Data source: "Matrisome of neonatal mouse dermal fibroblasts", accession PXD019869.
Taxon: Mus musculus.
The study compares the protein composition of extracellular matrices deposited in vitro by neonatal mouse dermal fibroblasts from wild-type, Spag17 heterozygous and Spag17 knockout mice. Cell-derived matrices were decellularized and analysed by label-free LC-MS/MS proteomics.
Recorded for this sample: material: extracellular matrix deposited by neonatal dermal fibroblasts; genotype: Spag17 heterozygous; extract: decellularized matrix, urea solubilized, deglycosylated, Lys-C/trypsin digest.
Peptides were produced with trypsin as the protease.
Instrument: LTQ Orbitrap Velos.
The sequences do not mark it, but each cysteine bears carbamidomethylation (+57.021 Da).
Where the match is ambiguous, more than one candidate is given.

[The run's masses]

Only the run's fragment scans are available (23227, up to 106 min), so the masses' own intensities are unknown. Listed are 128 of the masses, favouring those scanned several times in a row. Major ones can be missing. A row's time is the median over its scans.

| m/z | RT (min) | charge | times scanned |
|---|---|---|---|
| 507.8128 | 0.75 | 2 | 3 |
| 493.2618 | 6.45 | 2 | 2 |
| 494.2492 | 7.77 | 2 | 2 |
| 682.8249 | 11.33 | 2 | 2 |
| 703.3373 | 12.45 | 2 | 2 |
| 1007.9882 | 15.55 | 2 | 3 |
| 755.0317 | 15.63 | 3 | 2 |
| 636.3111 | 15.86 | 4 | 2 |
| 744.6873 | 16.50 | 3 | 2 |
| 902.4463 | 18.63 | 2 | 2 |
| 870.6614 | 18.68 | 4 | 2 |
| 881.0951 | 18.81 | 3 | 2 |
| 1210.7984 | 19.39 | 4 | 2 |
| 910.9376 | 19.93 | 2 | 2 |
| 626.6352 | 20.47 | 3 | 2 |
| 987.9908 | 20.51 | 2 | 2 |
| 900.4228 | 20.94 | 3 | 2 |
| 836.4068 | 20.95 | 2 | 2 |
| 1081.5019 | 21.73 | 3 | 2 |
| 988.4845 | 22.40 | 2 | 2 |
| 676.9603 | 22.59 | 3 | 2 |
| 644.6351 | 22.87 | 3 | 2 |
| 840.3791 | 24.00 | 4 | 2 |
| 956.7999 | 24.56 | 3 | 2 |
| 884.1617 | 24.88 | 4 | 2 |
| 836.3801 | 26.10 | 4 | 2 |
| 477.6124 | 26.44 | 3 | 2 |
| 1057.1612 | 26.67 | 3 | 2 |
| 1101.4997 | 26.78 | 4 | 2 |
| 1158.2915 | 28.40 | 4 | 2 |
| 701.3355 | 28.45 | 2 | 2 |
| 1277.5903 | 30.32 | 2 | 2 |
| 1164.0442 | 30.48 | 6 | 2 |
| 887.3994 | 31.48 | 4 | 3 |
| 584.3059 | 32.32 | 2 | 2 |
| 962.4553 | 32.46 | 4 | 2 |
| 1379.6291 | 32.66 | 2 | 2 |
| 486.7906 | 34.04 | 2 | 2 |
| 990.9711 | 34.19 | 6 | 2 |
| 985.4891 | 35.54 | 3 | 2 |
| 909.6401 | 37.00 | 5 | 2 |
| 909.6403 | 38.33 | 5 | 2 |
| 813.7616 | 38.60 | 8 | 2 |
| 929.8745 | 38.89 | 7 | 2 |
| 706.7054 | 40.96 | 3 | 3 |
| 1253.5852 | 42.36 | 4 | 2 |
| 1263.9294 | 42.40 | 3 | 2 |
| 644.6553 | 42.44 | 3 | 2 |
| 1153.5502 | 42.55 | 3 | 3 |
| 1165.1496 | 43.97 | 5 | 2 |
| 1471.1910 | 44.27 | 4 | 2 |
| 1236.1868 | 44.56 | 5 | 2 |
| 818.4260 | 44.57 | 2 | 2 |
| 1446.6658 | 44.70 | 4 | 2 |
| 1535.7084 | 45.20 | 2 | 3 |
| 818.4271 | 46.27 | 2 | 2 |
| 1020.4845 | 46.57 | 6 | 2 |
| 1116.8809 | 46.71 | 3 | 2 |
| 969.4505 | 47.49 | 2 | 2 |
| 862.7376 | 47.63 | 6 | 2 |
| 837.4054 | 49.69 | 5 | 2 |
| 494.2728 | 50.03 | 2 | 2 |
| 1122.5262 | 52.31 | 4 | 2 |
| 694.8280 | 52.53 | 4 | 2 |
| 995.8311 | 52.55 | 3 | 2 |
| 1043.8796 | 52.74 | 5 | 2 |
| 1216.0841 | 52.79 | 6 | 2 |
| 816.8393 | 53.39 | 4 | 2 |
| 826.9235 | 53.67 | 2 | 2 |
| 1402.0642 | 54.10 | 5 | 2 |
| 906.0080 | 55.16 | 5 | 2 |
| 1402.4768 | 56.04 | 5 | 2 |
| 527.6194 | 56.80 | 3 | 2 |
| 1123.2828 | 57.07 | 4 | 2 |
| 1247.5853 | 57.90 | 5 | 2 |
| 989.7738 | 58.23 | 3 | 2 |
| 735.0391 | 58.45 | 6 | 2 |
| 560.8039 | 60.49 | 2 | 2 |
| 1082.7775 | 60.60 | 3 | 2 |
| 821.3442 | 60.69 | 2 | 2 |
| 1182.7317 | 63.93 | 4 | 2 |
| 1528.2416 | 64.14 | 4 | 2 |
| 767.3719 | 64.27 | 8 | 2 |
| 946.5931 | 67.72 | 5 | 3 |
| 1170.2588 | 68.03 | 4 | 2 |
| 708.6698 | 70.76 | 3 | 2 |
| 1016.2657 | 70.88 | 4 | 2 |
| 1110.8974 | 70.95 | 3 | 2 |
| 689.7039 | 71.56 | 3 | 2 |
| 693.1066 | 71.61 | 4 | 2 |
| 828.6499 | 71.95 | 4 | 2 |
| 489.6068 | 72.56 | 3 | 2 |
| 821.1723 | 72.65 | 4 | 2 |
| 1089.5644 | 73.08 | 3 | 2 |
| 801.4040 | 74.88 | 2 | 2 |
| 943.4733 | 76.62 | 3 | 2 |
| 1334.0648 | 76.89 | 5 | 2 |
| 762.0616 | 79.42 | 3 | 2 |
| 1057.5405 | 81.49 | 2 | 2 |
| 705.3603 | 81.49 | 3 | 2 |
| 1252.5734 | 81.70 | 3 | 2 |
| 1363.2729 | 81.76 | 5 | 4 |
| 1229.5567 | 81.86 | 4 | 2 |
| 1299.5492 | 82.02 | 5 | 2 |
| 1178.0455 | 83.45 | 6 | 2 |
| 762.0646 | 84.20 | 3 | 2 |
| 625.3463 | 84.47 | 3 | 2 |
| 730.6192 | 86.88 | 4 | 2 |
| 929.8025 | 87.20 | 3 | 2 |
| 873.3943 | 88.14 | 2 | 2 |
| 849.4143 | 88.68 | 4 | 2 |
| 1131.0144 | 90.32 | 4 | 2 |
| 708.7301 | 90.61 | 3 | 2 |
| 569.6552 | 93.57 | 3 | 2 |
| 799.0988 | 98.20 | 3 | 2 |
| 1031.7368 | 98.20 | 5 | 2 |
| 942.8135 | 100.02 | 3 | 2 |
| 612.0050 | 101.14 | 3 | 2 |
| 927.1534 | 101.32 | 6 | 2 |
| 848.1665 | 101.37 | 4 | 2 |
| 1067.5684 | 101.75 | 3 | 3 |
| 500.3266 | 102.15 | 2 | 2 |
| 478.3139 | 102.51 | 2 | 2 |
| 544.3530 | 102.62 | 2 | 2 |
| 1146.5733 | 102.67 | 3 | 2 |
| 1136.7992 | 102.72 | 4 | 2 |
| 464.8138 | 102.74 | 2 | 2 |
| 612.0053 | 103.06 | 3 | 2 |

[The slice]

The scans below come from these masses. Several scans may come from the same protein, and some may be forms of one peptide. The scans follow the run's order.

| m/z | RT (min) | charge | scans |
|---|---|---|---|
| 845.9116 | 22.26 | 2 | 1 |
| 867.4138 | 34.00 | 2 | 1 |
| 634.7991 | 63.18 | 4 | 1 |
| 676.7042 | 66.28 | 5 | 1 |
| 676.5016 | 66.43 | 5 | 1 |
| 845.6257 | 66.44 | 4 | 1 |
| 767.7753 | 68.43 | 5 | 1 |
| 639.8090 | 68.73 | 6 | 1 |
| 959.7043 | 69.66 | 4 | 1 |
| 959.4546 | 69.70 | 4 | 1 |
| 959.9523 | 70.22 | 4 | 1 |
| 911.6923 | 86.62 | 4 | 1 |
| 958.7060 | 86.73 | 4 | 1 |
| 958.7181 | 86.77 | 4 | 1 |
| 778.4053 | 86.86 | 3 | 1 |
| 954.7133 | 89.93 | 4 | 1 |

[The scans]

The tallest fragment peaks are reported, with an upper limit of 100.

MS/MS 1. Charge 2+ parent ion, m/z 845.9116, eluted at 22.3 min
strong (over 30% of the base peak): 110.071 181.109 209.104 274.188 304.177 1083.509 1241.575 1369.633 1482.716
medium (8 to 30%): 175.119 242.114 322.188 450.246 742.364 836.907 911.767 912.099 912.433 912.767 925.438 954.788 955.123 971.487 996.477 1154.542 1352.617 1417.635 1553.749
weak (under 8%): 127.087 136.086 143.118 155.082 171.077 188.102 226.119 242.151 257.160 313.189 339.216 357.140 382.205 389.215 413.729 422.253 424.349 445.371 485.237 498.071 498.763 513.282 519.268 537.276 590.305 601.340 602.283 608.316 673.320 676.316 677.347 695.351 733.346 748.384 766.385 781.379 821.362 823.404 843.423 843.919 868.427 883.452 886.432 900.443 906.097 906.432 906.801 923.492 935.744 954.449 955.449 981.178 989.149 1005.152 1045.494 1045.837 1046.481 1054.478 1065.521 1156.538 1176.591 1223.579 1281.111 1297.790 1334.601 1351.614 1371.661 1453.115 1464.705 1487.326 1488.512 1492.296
Fragment annotation: 175.119: y1 +R; 274.188: y2 +V; 389.215: y3 +D; 781.379: y7; 925.438: y9 +GS; 996.477: y10 +A; 1083.509: y11 +S; 1154.542: y12 +A; 1241.575: y13 +S; 1369.633: y14 +Q; 1482.716: y15 +L; 1553.749: y16 +A; 209.104: b2 +HA; 322.188: b3 +L; 450.246: b4 +Q; 537.276: b5 +S; 608.316: b6 +A; 695.351: b7 +S; 766.385: b8 +A; 823.404: b9 +G; 1417.635: b15; 257.160: y2-17; 1223.579: y13-18; 1351.614: y14-18; 1352.617: y14-17; 676.316: y14-18^2+; 1464.705: y15-18; 733.346: y15-17^2+; 304.177: b3-18; 519.268: b5-18; 590.305: b6-18; 181.109: a2; 422.253: a4; 836.907: parent-18^2+; 242.151: int. LQ; 313.189: int. ALQ; 110.071: imm H
Call: HALQSASAGSGSFTDVR, probability 99%

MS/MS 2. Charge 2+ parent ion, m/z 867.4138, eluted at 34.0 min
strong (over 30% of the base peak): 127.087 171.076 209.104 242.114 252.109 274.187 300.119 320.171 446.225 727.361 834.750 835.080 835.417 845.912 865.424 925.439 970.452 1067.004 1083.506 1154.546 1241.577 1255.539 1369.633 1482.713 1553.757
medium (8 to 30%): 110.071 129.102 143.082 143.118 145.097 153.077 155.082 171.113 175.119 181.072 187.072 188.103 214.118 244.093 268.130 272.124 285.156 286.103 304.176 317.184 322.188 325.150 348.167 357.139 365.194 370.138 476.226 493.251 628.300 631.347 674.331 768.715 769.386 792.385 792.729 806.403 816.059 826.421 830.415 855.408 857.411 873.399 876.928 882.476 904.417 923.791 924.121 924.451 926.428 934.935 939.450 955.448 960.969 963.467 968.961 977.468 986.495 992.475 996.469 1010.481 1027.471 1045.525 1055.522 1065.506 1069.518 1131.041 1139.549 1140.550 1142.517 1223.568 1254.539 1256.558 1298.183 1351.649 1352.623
Against scan 1, this peptide measures about 43.00 Da heavier. The peaks in common include that scan's y9, y10, y11, y12, y13, y14, y15 and y16. Moved by the same mass: scan 1's b2 to 252.109, b3 to 365.194, b4 to 493.251.
Fragment annotation: 175.119: y1 +R; 274.187: y2 +V; 925.439: y9; 996.469: y10 +A; 1083.506: y11 +S; 1154.546: y12 +A; 1241.577: y13 +S; 1369.633: y14 +Q; 1482.713: y15 +L; 1553.757: y16 +A; 181.072: b1 +[+43.0058]-H; 252.109: b2 +A; 365.194: b3 +L; 493.251: b4 +Q; 1065.506: y11-18; 1223.568: y13-18; 476.226: b4-17; 153.077: a1; 110.071: imm H
Call: [+43.0058]-HALQSASAGSGSFTDVR, probability 90%

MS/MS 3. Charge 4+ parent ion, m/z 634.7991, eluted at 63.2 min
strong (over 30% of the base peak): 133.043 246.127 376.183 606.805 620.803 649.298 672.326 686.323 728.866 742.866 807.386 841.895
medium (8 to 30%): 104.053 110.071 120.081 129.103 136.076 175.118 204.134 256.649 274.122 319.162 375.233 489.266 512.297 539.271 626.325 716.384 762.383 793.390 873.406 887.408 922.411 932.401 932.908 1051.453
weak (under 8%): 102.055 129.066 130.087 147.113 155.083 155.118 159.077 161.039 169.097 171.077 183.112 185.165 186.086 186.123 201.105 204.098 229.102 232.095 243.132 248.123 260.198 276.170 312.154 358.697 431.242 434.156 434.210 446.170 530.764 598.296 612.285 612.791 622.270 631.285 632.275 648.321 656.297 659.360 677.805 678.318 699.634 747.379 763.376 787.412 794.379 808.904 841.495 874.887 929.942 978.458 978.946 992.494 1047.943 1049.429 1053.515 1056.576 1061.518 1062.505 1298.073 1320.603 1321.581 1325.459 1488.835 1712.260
Fragment annotation: 147.113: y1 +K; 204.134: y2 +G; 319.162: y3 +N[+0.9840]; 376.183: y4 +G; 489.266: y5 +L; 649.298: y6 +C; 762.383: y7 +L; 922.411: y8 +C; 1051.453: y9 +E; 539.271: b9^2+; 620.803: b10^2+ +Y; 686.323: b11^2+ +M; 742.866: b12^2+ +L; 807.386: b13^2+ +E; 887.408: b14^2+ +C; 129.103: y1-18; 130.087: y1-17; 186.123: y2-18; 632.275: y6-17; 612.285: b10-17^2+; 677.805: b11-17^2+; 159.077: int. TG; 243.132: int. LE; 246.127: int. CL-28; 274.122: int. CL; 434.156: int. CLC; 446.170: int. CLGN[+0.9840]; 102.055: imm E; 104.053: imm M; 110.071: imm H; 133.043: imm C(cam); 136.076: imm Y; 612.791: b10-17^2+ M+1
Call: WRRPHETGGYMLECLCLGN[+0.9840]GK picked at isotope +1, probability 90%

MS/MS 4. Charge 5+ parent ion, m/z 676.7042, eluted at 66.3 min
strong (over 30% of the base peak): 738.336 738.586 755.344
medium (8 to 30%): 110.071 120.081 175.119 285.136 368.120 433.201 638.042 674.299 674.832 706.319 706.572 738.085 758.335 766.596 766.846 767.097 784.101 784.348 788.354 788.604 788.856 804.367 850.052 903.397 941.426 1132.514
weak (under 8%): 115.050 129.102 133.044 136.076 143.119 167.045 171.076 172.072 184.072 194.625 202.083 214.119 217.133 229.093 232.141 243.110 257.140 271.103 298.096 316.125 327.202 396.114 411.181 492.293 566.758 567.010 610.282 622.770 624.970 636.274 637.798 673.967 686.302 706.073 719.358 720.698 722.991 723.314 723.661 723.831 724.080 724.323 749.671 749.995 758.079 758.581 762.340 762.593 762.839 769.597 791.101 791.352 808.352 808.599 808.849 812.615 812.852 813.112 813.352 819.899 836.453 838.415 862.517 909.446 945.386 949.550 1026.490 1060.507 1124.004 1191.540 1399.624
Fragment annotation: 175.119: y1 +R; 194.625: y3^2+ +GR; 433.201: y7^2+; 622.770: y10^2+ +YTD; 758.335: y12^2+ +RN[+0.9840]; 636.274: y15^3+ +YNN; 722.991: y17^3+ +FL; 1132.514: y18^2+ +P; 755.344: y18^3+; 804.367: y19^3+ +F; 850.052: y20^3+ +H; 903.397: y21^3+ +C; 115.050: b2 +GG; 229.093: b3 +N; 316.125: b4 +S; 1124.004: y18-17^2+; 243.110: int. NGA; 411.181: int. LCH; 110.071: imm H; 120.081: imm F; 133.044: imm C(cam); 136.076: imm Y
Call: GGNSNGALCHFPFLYNNRN[+0.9840]YTDCTSEGRR picked at isotope +1, probability 70%; alternatively GGNSNGALCHFPFLYNN[+0.9840]RNYTDCTSEGRR picked at isotope +1, probability 5%

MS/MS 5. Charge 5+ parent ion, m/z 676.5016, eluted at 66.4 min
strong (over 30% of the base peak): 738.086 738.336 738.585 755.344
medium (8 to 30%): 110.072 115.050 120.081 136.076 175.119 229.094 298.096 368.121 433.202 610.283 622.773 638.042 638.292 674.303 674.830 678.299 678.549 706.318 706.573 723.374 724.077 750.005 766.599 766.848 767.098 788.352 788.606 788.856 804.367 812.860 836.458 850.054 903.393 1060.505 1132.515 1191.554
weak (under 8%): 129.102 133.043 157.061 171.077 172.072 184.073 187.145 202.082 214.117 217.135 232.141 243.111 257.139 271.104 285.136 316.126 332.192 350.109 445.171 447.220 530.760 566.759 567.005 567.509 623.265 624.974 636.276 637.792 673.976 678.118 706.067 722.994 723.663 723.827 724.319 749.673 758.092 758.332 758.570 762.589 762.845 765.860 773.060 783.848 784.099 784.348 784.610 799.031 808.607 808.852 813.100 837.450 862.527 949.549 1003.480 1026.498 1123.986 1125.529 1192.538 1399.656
Fragment annotation: 175.119: y1 +R; 433.202: y7^2+; 622.773: y10^2+ +YTD; 758.332: y12^2+ +RN[+0.9840]; 636.276: y15^3+ +YNN; 722.994: y17^3+ +FL; 1132.515: y18^2+ +P; 755.344: y18^3+; 804.367: y19^3+ +F; 850.054: y20^3+ +H; 903.393: y21^3+ +C; 115.050: b2 +GG; 229.094: b3 +N; 316.126: b4 +S; 673.976: b18^3+; 243.111: int. NGA; 110.072: imm H; 120.081: imm F; 133.043: imm C(cam); 136.076: imm Y
Call: GGNSNGALCHFPFLYNNRN[+0.9840]YTDCTSEGRR, probability 65%; alternatively GGNSNGALCHFPFLYNN[+0.9840]RNYTDCTSEGRR, probability 10%; alternatively GGNSN[+0.9840]GALCHFPFLYNNRNYTDCTSEGRR, probability 5%; alternatively GGNSNGALCHFPFLYN[+0.9840]NRNYTDCTSEGRR, probability 5%

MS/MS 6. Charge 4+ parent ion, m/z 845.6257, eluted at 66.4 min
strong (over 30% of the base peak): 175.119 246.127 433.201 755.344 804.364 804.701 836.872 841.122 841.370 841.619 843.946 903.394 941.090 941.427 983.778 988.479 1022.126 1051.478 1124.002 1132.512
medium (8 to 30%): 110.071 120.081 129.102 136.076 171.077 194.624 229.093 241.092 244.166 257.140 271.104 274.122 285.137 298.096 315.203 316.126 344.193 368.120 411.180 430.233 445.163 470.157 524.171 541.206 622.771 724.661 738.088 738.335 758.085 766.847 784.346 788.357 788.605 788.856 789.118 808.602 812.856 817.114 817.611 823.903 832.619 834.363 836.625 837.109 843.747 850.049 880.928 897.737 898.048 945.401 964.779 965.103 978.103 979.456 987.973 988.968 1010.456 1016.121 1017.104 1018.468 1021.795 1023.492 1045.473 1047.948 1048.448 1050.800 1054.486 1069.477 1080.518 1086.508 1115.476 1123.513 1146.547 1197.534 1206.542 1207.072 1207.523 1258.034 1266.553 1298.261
Fragment annotation: 175.119: y1 +R; 194.624: y3^2+ +GR; 433.201: y7^2+; 622.771: y10^2+ +YTD; 1132.512: y18^2+; 755.344: y18^3+; 804.364: y19^3+ +F; 850.049: y20^3+ +H; 903.394: y21^3+ +C; 941.090: y22^3+ +L; 964.779: y23^3+ +A; 983.778: y24^3+ +G; 1021.795: y25^3+ +N; 1050.800: y26^3+ +S; 788.357: y26^4+; 229.093: b3 +GGN; 316.126: b4 +S; 1115.476: b11; 1010.456: b18^2+; 945.401: y15-17^2+; 1123.513: y18-18^2+; 1124.002: y18-17^2+; 1197.534: y19-17^2+; 470.157: b6-17; 541.206: b7-17; 841.122: parent-17^4+; 411.180: int. LCH; 445.163: int. CHF; 110.071: imm H; 120.081: imm F; 136.076: imm Y; 788.605: y26^4+ M+1; 788.856: y26^4+ M+2; 804.701: y19^3+ M+1; 841.370: parent-17^4+ M+1; 841.619: parent-17^4+ M+2; 941.427: y22^3+ M+1; 1022.126: y25^3+ M+1
Call: GGNSNGALCHFPFLYNNRN[+0.9840]YTDCTSEGRR picked at isotope +1, probability 60%; alternatively GGNSN[+0.9840]GALCHFPFLYNNRN[+0.9840]YTDCTSEGRR, probability 20%

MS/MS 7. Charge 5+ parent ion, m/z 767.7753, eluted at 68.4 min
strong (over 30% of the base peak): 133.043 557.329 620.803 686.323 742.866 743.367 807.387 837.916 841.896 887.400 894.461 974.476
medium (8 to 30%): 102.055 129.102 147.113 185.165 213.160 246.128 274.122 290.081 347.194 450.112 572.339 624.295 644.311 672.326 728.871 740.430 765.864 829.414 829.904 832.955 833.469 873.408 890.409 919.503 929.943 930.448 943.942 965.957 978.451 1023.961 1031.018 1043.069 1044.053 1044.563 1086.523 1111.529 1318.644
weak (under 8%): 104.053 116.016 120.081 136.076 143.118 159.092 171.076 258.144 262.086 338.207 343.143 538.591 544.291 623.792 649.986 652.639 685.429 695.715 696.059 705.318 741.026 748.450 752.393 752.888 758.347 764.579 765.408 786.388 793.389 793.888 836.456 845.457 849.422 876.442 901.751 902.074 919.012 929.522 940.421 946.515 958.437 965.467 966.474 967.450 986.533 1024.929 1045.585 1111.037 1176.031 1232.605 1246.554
Fragment annotation: 147.113: y1 +K; 347.194: y3 +AE; 557.329: y5 +PI; 685.429: y6 +K; 845.457: y7 +C; 1318.644: y11; 752.393: y13^2+ +GK; 837.916: y15^2+ +GN; 894.461: y16^2+ +L; 974.476: y17^2+ +C; 649.986: y17^3+; 1031.018: y18^2+ +L; 1111.037: y19^2+ +C; 741.026: y19^3+; 620.803: b10^2+; 686.323: b11^2+ +M; 742.866: b12^2+ +L; 807.387: b13^2+ +E; 538.591: b13^3+; 887.400: b14^2+ +C; 943.942: b15^2+ +L; 1023.961: b16^2+ +C; 129.102: y1-18; 258.144: y2-18; 829.414: y15-17^2+; 965.467: y17-18^2+; 965.957: y17-17^2+; 246.128: int. CL-28; 262.086: int. TC; 274.122: int. CL; 290.081: int. EC; 102.055: imm E; 104.053: imm M; 133.043: imm C(cam); 136.076: imm Y; 159.092: imm W; 743.367: b12^2+ M+1; 752.888: y13^2+ M+1; 1111.529: y19^2+ M+1
Call: WRRPHETGGYMLECLCLGNGKGEWTCKPIAEK picked at isotope +1, probability 99%

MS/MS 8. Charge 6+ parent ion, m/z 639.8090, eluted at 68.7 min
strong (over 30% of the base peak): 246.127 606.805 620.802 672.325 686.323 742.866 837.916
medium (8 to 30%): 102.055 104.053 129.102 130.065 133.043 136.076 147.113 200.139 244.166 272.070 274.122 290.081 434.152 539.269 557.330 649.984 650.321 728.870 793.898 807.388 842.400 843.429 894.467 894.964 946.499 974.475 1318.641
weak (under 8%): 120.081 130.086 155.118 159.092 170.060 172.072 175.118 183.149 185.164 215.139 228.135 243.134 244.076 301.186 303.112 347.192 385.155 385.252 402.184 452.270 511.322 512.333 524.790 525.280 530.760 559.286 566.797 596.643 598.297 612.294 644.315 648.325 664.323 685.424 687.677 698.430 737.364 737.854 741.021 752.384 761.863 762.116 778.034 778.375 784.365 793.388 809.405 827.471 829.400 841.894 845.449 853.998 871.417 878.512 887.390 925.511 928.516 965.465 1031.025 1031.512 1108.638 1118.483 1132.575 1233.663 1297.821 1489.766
Fragment annotation: 147.113: y1 +K; 347.192: y3 +AE; 557.330: y5 +PI; 685.424: y6 +K; 845.449: y7 +C; 946.499: y8 +T; 1132.575: y9 +W; 566.797: y9^2+; 1318.641: y11 +GE; 752.384: y13^2+ +GK; 809.405: y14^2+ +N; 837.916: y15^2+ +G; 894.467: y16^2+ +L; 596.643: y16^3+; 974.475: y17^2+ +C; 649.984: y17^3+; 1031.025: y18^2+ +L; 687.677: y18^3+; 741.021: y19^3+ +C; 539.269: b9^2+; 620.802: b10^2+ +Y; 686.323: b11^2+ +M; 742.866: b12^2+ +L; 807.388: b13^2+ +E; 887.390: b14^2+ +C; 129.102: y1-18; 130.086: y1-17; 829.400: y15-17^2+; 965.465: y17-18^2+; 530.760: b9-17^2+; 612.294: b10-17^2+; 172.072: int. GN; 215.139: int. LE-28; 243.134: int. LE; 246.127: int. CL-28; 272.070: int. EC-18; 274.122: int. CL; 290.081: int. EC; 434.152: int. CLC; 102.055: imm E; 104.053: imm M; 133.043: imm C(cam); 136.076: imm Y; 159.092: imm W; 650.321: y17^3+ M+1; 894.964: y16^2+ M+1
Call: WRRPHETGGYMLECLCLGNGKGEWTCKPIAEK, probability 99%

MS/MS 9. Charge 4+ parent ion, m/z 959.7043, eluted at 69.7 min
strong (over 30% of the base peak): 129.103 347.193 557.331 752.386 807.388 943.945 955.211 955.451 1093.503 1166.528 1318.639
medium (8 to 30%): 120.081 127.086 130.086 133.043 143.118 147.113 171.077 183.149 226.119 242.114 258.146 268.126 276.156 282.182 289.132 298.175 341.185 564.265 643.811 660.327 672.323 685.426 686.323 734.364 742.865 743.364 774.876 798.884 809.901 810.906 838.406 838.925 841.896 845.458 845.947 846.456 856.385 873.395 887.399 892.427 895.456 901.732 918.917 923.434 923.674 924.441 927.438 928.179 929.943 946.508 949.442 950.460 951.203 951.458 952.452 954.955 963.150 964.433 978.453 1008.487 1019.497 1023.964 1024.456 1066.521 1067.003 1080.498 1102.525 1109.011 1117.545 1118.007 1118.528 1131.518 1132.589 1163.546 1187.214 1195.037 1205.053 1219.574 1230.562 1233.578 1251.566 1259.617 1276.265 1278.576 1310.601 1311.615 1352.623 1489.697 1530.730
Fragment annotation: 147.113: y1 +K; 276.156: y2 +E; 347.193: y3 +A; 557.331: y5 +PI; 685.426: y6 +K; 845.458: y7 +C; 946.508: y8 +T; 1132.589: y9 +W; 1318.639: y11 +GE; 752.386: y13^2+ +GK; 809.901: y14^2+ +N[+0.9840]; 838.406: y15^2+ +G; 686.323: b11^2+; 742.865: b12^2+ +L; 807.388: b13^2+ +E; 887.399: b14^2+ +C; 943.945: b15^2+ +L; 1023.964: b16^2+ +C; 1080.498: b17^2+ +L; 1109.011: b18^2+ +G; 1166.528: b19^2+ +N[+0.9840]; 1195.037: b20^2+ +G; 1093.503: b27^3+; 1163.546: b29^3+ +PI; 1187.214: b30^3+ +A; 129.103: y1-18; 130.086: y1-17; 258.146: y2-18; 1102.525: y19-18^2+; 954.955: parent-18^4+; 282.182: int. PIA; 289.132: int. CK; 133.043: imm C(cam); 743.364: b12^2+ M+1; 846.456: y7 M+1; 955.211: parent-18^4+ M+1
Call: WRRPHETGGYMLECLCLGN[+0.9840]GKGEWTCKPIAEK picked at isotope +1, probability 90%

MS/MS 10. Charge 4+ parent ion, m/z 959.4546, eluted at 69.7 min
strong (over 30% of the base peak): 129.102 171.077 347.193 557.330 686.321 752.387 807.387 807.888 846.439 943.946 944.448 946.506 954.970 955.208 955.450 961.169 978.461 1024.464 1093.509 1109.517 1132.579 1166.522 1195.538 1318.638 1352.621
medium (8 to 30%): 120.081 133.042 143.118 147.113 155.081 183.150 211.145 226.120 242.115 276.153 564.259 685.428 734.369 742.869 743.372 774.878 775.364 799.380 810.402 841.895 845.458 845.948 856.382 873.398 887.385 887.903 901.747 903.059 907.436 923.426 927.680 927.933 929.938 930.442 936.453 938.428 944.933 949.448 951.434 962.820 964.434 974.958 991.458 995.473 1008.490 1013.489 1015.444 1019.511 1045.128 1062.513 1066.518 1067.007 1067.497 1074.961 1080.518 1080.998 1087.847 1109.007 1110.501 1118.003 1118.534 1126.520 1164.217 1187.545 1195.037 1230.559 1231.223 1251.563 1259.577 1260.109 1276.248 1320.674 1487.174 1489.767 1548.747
Compared with scan 8, the neutral mass is about 0.98 Da heavier. The peaks in common include scan 8's y3, y5, y6, y7, y8, y9, y11 and y13^2+. Moved by the same mass, divided by the ion's charge: that scan's y17^2+ to 974.958.
Fragment annotation: 147.113: y1 +K; 276.153: y2 +E; 347.193: y3 +A; 557.330: y5 +PI; 685.428: y6 +K; 845.458: y7 +C; 946.506: y8 +T; 1132.579: y9 +W; 1318.638: y11 +GE; 752.387: y13^2+ +GK; 974.958: y17^2+; 1487.174: y26^2+; 686.321: b11^2+; 742.869: b12^2+ +L; 807.387: b13^2+ +E; 887.385: b14^2+ +C; 943.946: b15^2+ +L; 1080.518: b17^2+ +CL; 1109.007: b18^2+ +G; 1166.522: b19^2+ +N[+0.9840]; 1195.037: b20^2+ +G; 901.747: b23^3+ +KGE; 1093.509: b27^3+; 129.102: y1-18; 743.372: y13-18^2+; 1015.444: b16-17^2+; 954.970: parent-18^4+; 955.208: parent-17^4+; 133.042: imm C(cam); 807.888: b13^2+ M+1; 944.448: b15^2+ M+1; 1109.517: b18^2+ M+1; 1195.538: b20^2+ M+1
Call: WRRPHETGGYMLECLCLGN[+0.9840]GKGEWTCKPIAEK, probability 95%

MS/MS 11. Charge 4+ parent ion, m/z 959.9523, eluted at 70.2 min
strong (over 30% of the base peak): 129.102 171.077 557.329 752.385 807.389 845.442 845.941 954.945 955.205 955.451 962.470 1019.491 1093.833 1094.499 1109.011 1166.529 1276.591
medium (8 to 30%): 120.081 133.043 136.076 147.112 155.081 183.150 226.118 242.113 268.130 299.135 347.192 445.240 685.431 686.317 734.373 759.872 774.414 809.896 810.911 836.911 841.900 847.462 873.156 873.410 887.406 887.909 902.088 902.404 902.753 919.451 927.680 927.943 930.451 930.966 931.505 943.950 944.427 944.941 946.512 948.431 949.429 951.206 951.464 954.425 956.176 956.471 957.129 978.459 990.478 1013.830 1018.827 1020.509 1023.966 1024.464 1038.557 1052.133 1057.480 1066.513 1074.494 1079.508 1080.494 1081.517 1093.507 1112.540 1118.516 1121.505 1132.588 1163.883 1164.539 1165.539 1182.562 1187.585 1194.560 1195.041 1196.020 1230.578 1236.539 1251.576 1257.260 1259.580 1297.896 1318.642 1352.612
Fragment annotation: 147.112: y1 +K; 347.192: y3 +AE; 557.329: y5 +PI; 685.431: y6 +K; 845.442: y7 +C; 946.512: y8 +T; 1132.588: y9 +W; 1318.642: y11 +GE; 752.385: y13^2+ +GK; 809.896: y14^2+ +N[+0.9840]; 1020.509: b8; 686.317: b11^2+ +GYM; 807.389: b13^2+ +LE; 887.406: b14^2+ +C; 943.950: b15^2+ +L; 1023.966: b16^2+ +C; 1080.494: b17^2+ +L; 1109.011: b18^2+ +G; 1166.529: b19^2+ +N[+0.9840]; 1195.041: b20^2+ +G; 1093.507: b27^3+; 129.102: y1-18; 954.945: parent-18^4+; 955.205: parent-17^4+; 133.043: imm C(cam); 136.076: imm Y; 887.909: b14^2+ M+1; 955.451: parent-17^4+ M+1; 1024.464: b16^2+ M+1; 1093.833: b27^3+ M+1
Call: WRRPHETGGYMLECLCLGN[+0.9840]GKGEWTCKPIAEK picked at isotope +2, probability 90%

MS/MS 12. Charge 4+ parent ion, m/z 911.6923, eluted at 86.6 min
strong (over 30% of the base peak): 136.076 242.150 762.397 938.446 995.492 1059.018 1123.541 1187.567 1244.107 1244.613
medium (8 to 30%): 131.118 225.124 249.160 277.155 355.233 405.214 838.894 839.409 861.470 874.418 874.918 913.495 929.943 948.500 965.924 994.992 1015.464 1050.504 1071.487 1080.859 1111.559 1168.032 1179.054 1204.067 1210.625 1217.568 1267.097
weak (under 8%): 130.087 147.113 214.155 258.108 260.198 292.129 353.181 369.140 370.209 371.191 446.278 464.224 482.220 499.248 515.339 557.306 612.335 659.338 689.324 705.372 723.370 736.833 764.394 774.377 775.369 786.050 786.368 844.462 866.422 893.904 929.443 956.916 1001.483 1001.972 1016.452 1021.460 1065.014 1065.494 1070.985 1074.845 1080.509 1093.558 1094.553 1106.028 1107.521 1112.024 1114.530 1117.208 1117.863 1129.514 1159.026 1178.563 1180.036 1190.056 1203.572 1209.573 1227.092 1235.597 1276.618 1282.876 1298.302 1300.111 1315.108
Fragment annotation: 147.113: y1 +K; 260.198: y2 +L; 446.278: y3 +W; 705.372: y5 +MQ; 762.397: y6 +G; 861.470: y7 +V; 948.500: y8 +S; 1111.559: y9 +Y; 1210.625: y10 +V; 689.324: y18^3+; 1080.509: y29^3+; 277.155: b2 +IY; 405.214: b3 +Q; 1093.558: b9; 938.446: b16^2+; 1168.032: b21^2+; 1217.568: b22^2+ +V; 1267.097: b23^2+ +V; 130.087: y1-17; 557.306: y4-17; 1094.553: y9-17; 1244.613: b11-17; 929.443: b16-18^2+; 1159.026: b21-18^2+; 249.160: a2; 464.224: int. PQTH; 136.076: imm Y; 929.943: b16-18^2+ M+1
Call: IYQPQTHPQPAPYGHCVTDSGVVYSVGMQWLK, probability 90%

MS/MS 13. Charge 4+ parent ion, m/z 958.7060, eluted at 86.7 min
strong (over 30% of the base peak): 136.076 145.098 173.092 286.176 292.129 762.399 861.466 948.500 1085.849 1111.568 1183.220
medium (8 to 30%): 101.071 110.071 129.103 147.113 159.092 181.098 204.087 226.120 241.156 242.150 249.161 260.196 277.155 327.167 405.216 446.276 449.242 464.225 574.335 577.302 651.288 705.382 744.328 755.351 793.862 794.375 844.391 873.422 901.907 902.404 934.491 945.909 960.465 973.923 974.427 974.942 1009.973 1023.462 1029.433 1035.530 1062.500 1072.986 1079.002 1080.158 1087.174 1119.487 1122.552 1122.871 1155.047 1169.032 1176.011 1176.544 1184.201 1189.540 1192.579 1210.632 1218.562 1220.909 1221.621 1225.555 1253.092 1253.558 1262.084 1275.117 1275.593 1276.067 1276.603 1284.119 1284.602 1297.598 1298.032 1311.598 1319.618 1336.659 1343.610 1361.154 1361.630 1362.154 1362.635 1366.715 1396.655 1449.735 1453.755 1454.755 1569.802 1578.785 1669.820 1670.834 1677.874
Fragment annotation: 147.113: y1 +K; 260.196: y2 +L; 446.276: y3 +W; 574.335: y4 +Q; 705.382: y5 +M; 762.399: y6 +G; 861.466: y7 +V; 948.500: y8 +S; 1111.568: y9 +Y; 1210.632: y10 +V; 1366.715: y12 +GV; 1453.755: y13 +S; 1669.820: y15 +TD; 1284.119: y23^2+; 1396.655: y25^2+ +PQ; 1085.849: y29^3+; 173.092: b2 +TA; 286.176: b3 +I; 449.242: b4 +Y; 577.302: b5 +Q; 1449.735: b13; 755.351: b20^3+; 1262.084: b23^2+ +DSG; 1311.598: b24^2+ +V; 1361.154: b25^2+ +V; 129.103: y1-18; 1218.562: y22-18^2+; 1275.117: y23-18^2+; 1275.593: y23-17^2+; 1361.630: b12-17; 1023.462: b18-18^2+; 1072.986: b19-18^2+; 1253.558: b23-17^2+; 145.098: a2; 226.120: int. QP; 249.161: int. IY-28; 277.155: int. IY; 292.129: int. YQ; 327.167: int. PQT; 405.216: int. IYQ; 464.225: int. PQTH; 101.071: imm Q; 110.071: imm H; 136.076: imm Y; 159.092: imm W; 1362.635: b12-17 M+1; 1454.755: y13 M+1; 1670.834: y15 M+1
Call: TAIYQPQTHPQP[+15.9949]APYGHCVTDSGVVYSVGMQWLK, probability 35%; alternatively TAIYQPQTHPQPAP[+15.9949]YGHCVTDSGVVYSVGMQWLK, probability 15%; alternatively TAIYQPQTHP[+15.9949]QPAPYGHCVTDSGVVYSVGMQWLK, probability 10%; alternatively TAIYQP[+15.9949]QTHPQPAPYGHCVTDSGVVYSVGMQWLK, probability 5%

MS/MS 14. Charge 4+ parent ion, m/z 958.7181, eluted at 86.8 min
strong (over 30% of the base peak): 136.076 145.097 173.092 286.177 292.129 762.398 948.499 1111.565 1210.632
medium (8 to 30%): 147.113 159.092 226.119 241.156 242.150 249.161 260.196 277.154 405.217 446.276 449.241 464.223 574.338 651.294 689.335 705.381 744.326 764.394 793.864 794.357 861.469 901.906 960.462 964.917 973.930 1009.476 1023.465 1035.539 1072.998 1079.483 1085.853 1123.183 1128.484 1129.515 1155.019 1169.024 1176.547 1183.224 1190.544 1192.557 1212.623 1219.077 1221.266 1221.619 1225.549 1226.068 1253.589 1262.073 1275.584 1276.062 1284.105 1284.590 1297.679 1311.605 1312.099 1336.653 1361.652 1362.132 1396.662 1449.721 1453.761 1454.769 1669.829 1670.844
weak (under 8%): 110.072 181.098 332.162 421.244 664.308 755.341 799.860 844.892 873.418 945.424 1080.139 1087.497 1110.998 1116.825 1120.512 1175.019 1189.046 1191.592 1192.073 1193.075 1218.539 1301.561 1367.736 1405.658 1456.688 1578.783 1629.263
Against scan 12, this peptide measures about 188.10 Da heavier. Recurring here: scan 12's y3, y5, y6, y7, y8, y9, y10 and y18^3+. Shifted by that mass, divided by the ion's charge: that scan's b21^2+ to 1262.073 (b23^2+ here), b22^2+ to 1311.605 (b24^2+ here).
Fragment annotation: 147.113: y1 +K; 260.196: y2 +L; 446.276: y3 +W; 574.338: y4 +Q; 705.381: y5 +M; 762.398: y6 +G; 861.469: y7 +V; 948.499: y8 +S; 1111.565: y9 +Y; 1210.632: y10 +V; 1453.761: y13 +SGV; 1669.829: y15 +TD; 689.335: y18^3+ +HCV; 1192.073: y21^2+ +PYG; 1284.105: y23^2+ +P[+15.9949]A; 1396.662: y25^2+ +PQ; 1085.853: y29^3+; 173.092: b2 +TA; 286.177: b3 +I; 449.241: b4 +Y; 1449.721: b13; 1262.073: b23^2+; 1311.605: b24^2+ +V; 1129.515: b31^3+; 1219.077: y22-17^2+; 1275.584: y23-17^2+; 1456.688: y26-17^2+; 1361.652: b12-17; 1023.465: b18-18^2+; 1072.998: b19-18^2+; 145.097: a2; 421.244: a4; 226.119: int. QP; 249.161: int. IY-28; 277.154: int. IY; 292.129: int. YQ; 332.162: int. APY; 405.217: int. IYQ; 464.223: int. PQTH; 110.072: imm H; 136.076: imm Y; 159.092: imm W; 1312.099: b24^2+ M+1; 1454.769: y13 M+1; 1670.844: y15 M+1
Call: TAIYQPQTHPQP[+15.9949]APYGHCVTDSGVVYSVGMQWLK, probability 65%; alternatively TAIYQPQTHP[+15.9949]QPAPYGHCVTDSGVVYSVGMQWLK, probability 5%

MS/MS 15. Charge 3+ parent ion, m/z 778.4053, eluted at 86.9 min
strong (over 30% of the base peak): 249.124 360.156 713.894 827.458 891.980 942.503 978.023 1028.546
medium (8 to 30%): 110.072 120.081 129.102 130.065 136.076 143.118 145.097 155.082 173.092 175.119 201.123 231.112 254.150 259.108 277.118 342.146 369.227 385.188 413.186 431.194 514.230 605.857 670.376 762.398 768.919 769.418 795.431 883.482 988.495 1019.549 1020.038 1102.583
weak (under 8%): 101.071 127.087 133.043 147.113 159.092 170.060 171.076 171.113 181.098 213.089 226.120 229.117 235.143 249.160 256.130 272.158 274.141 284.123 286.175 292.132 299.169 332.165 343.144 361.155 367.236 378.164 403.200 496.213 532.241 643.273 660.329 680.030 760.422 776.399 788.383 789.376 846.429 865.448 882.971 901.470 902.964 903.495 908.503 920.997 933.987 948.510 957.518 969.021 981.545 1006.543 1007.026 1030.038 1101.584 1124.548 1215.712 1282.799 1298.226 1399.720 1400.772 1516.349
Fragment annotation: 175.119: y1 +R; 369.227: y3 +PP; 605.857: y10^2+; 670.376: y11^2+ +E; 713.894: y12^2+ +S; 827.458: y14^2+ +VQ; 891.980: y15^2+ +E; 942.503: y16^2+ +T; 978.023: y17^2+ +A; 1028.546: y18^2+ +T; 277.118: b2 +EF; 378.164: b3 +T; 795.431: y6-17; 908.503: y7-17; 768.919: y13-18^2+; 769.418: y13-17^2+; 882.971: y15-18^2+; 933.987: y16-17^2+; 969.021: y17-18^2+; 1019.549: y18-18^2+; 1020.038: y18-17^2+; 259.108: b2-18; 360.156: b3-18; 431.194: b4-18; 532.241: b5-18; 249.124: a2; 145.097: int. TA-28; 155.082: int. TA-18; 173.092: int. TA; 201.123: int. EV-28; 229.117: int. EV; 256.130: int. TAT-18; 274.141: int. TAT; 286.175: int. TAL; 101.071: imm Q; 120.081: imm F; 159.092: imm W
Call: EFTATEVQSETALLTWRPPR picked at isotope +1, probability 90%

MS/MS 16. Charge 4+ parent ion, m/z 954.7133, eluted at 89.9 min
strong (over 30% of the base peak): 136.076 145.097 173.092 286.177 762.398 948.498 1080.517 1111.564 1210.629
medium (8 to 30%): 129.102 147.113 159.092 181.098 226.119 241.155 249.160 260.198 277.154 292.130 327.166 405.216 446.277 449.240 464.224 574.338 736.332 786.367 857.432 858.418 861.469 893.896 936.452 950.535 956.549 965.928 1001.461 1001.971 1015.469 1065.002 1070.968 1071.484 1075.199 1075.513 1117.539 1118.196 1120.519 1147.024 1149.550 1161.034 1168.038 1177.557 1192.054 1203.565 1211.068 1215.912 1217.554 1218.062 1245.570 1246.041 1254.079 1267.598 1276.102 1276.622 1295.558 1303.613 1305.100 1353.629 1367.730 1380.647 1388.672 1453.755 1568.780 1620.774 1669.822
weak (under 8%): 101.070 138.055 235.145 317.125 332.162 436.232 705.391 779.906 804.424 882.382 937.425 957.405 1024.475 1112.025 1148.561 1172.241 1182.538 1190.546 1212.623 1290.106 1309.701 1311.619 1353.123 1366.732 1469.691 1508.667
Relative to scan 12, the neutral mass is about 172.08 Da heavier. The peaks in common include scan 12's y2, y3, y6, y7, y8, y9, y10 and y29^3+. Moved by the same mass, divided by the ion's charge: that scan's b2 to 449.240 (b4 here), b16^2+ to 1024.475 (b18^2+ here), b21^2+ to 1254.079 (b23^2+ here), b22^2+ to 1303.613 (b24^2+ here).
Fragment annotation: 147.113: y1 +K; 260.198: y2 +L; 446.277: y3 +W; 574.338: y4 +Q; 762.398: y6 +GM; 861.469: y7 +V; 948.498: y8 +S; 1111.564: y9 +Y; 1210.629: y10 +V; 1309.701: y11 +V; 1366.732: y12 +G; 1453.755: y13 +S; 1568.780: y14 +D; 1669.822: y15 +T; 1192.054: y21^2+; 1276.102: y23^2+ +PA; 1388.672: y25^2+ +PQ; 1080.517: y29^3+; 1177.557: y31^3+ +YQ; 173.092: b2 +TA; 286.177: b3 +I; 449.240: b4 +Y; 1024.475: b18^2+; 1254.079: b23^2+; 1303.613: b24^2+ +V; 129.102: y1-18; 1267.598: y23-17^2+; 1015.469: b18-18^2+; 1065.002: b19-18^2+; 1245.570: b23-17^2+; 1469.691: b27-17^2+; 145.097: a2; 226.119: int. QP; 249.160: int. IY-28; 277.154: int. IY; 292.130: int. YQ; 327.166: int. PQT; 332.162: int. APY; 405.216: int. IYQ; 464.224: int. PQTH; 101.070: imm Q; 136.076: imm Y; 159.092: imm W; 1367.730: y12 M+1
Call: TAIYQPQTHPQPAPYGHCVTDSGVVYSVGMQWLK, probability 99%

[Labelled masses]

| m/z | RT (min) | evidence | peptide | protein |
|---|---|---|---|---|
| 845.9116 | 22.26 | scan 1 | HALQSASAGSGSFTDVR | Fn1 |
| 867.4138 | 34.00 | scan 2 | [+43.0058]-HALQSASAGSGSFTDVR | Fn1 |
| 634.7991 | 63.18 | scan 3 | WRRPHETGGYMLECLCLGN[+0.9840]GK picked at isotope +1 | Fn1 |
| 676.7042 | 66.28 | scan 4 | GGNSNGALCHFPFLYNNRN[+0.9840]YTDCTSEGRR picked at isotope +1 (uncertain) | Fn1, if the peptide is right |
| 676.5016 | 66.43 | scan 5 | GGNSNGALCHFPFLYNNRN[+0.9840]YTDCTSEGRR (site uncertain) | Fn1 |
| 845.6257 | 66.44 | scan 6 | GGNSNGALCHFPFLYNNRN[+0.9840]YTDCTSEGRR picked at isotope +1 (uncertain) | Fn1, if the peptide is right |
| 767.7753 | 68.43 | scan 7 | WRRPHETGGYMLECLCLGNGKGEWTCKPIAEK picked at isotope +1 | Fn1 |
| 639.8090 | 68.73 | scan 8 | WRRPHETGGYMLECLCLGNGKGEWTCKPIAEK | Fn1 |
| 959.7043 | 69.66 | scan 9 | WRRPHETGGYMLECLCLGN[+0.9840]GKGEWTCKPIAEK picked at isotope +1 | Fn1 |
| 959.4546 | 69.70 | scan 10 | WRRPHETGGYMLECLCLGN[+0.9840]GKGEWTCKPIAEK | Fn1 |
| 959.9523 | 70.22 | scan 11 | WRRPHETGGYMLECLCLGN[+0.9840]GKGEWTCKPIAEK picked at isotope +2 | Fn1 |
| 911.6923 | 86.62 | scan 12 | IYQPQTHPQPAPYGHCVTDSGVVYSVGMQWLK | Fn1 |
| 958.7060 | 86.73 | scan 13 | TAIYQPQTHPQP[+15.9949]APYGHCVTDSGVVYSVGMQWLK (only a guess) | Fn1, if the peptide is right |
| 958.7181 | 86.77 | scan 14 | TAIYQPQTHPQP[+15.9949]APYGHCVTDSGVVYSVGMQWLK (uncertain) | Fn1, if the peptide is right |
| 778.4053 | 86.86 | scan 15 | EFTATEVQSETALLTWRPPR picked at isotope +1 | Tnc |
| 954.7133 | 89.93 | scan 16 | TAIYQPQTHPQPAPYGHCVTDSGVVYSVGMQWLK | Fn1 |

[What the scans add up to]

- Scans 1, 2, 3, 5, 7, 8, 9, 10, 11, 12 and 16: 6 peptides of Fibronectin (Fn1, P11276). These scans cover residues 155-186, 274-324 and 412-440 of its 2477 residues. Scans 4, 6, 13 and 14 may belong here too.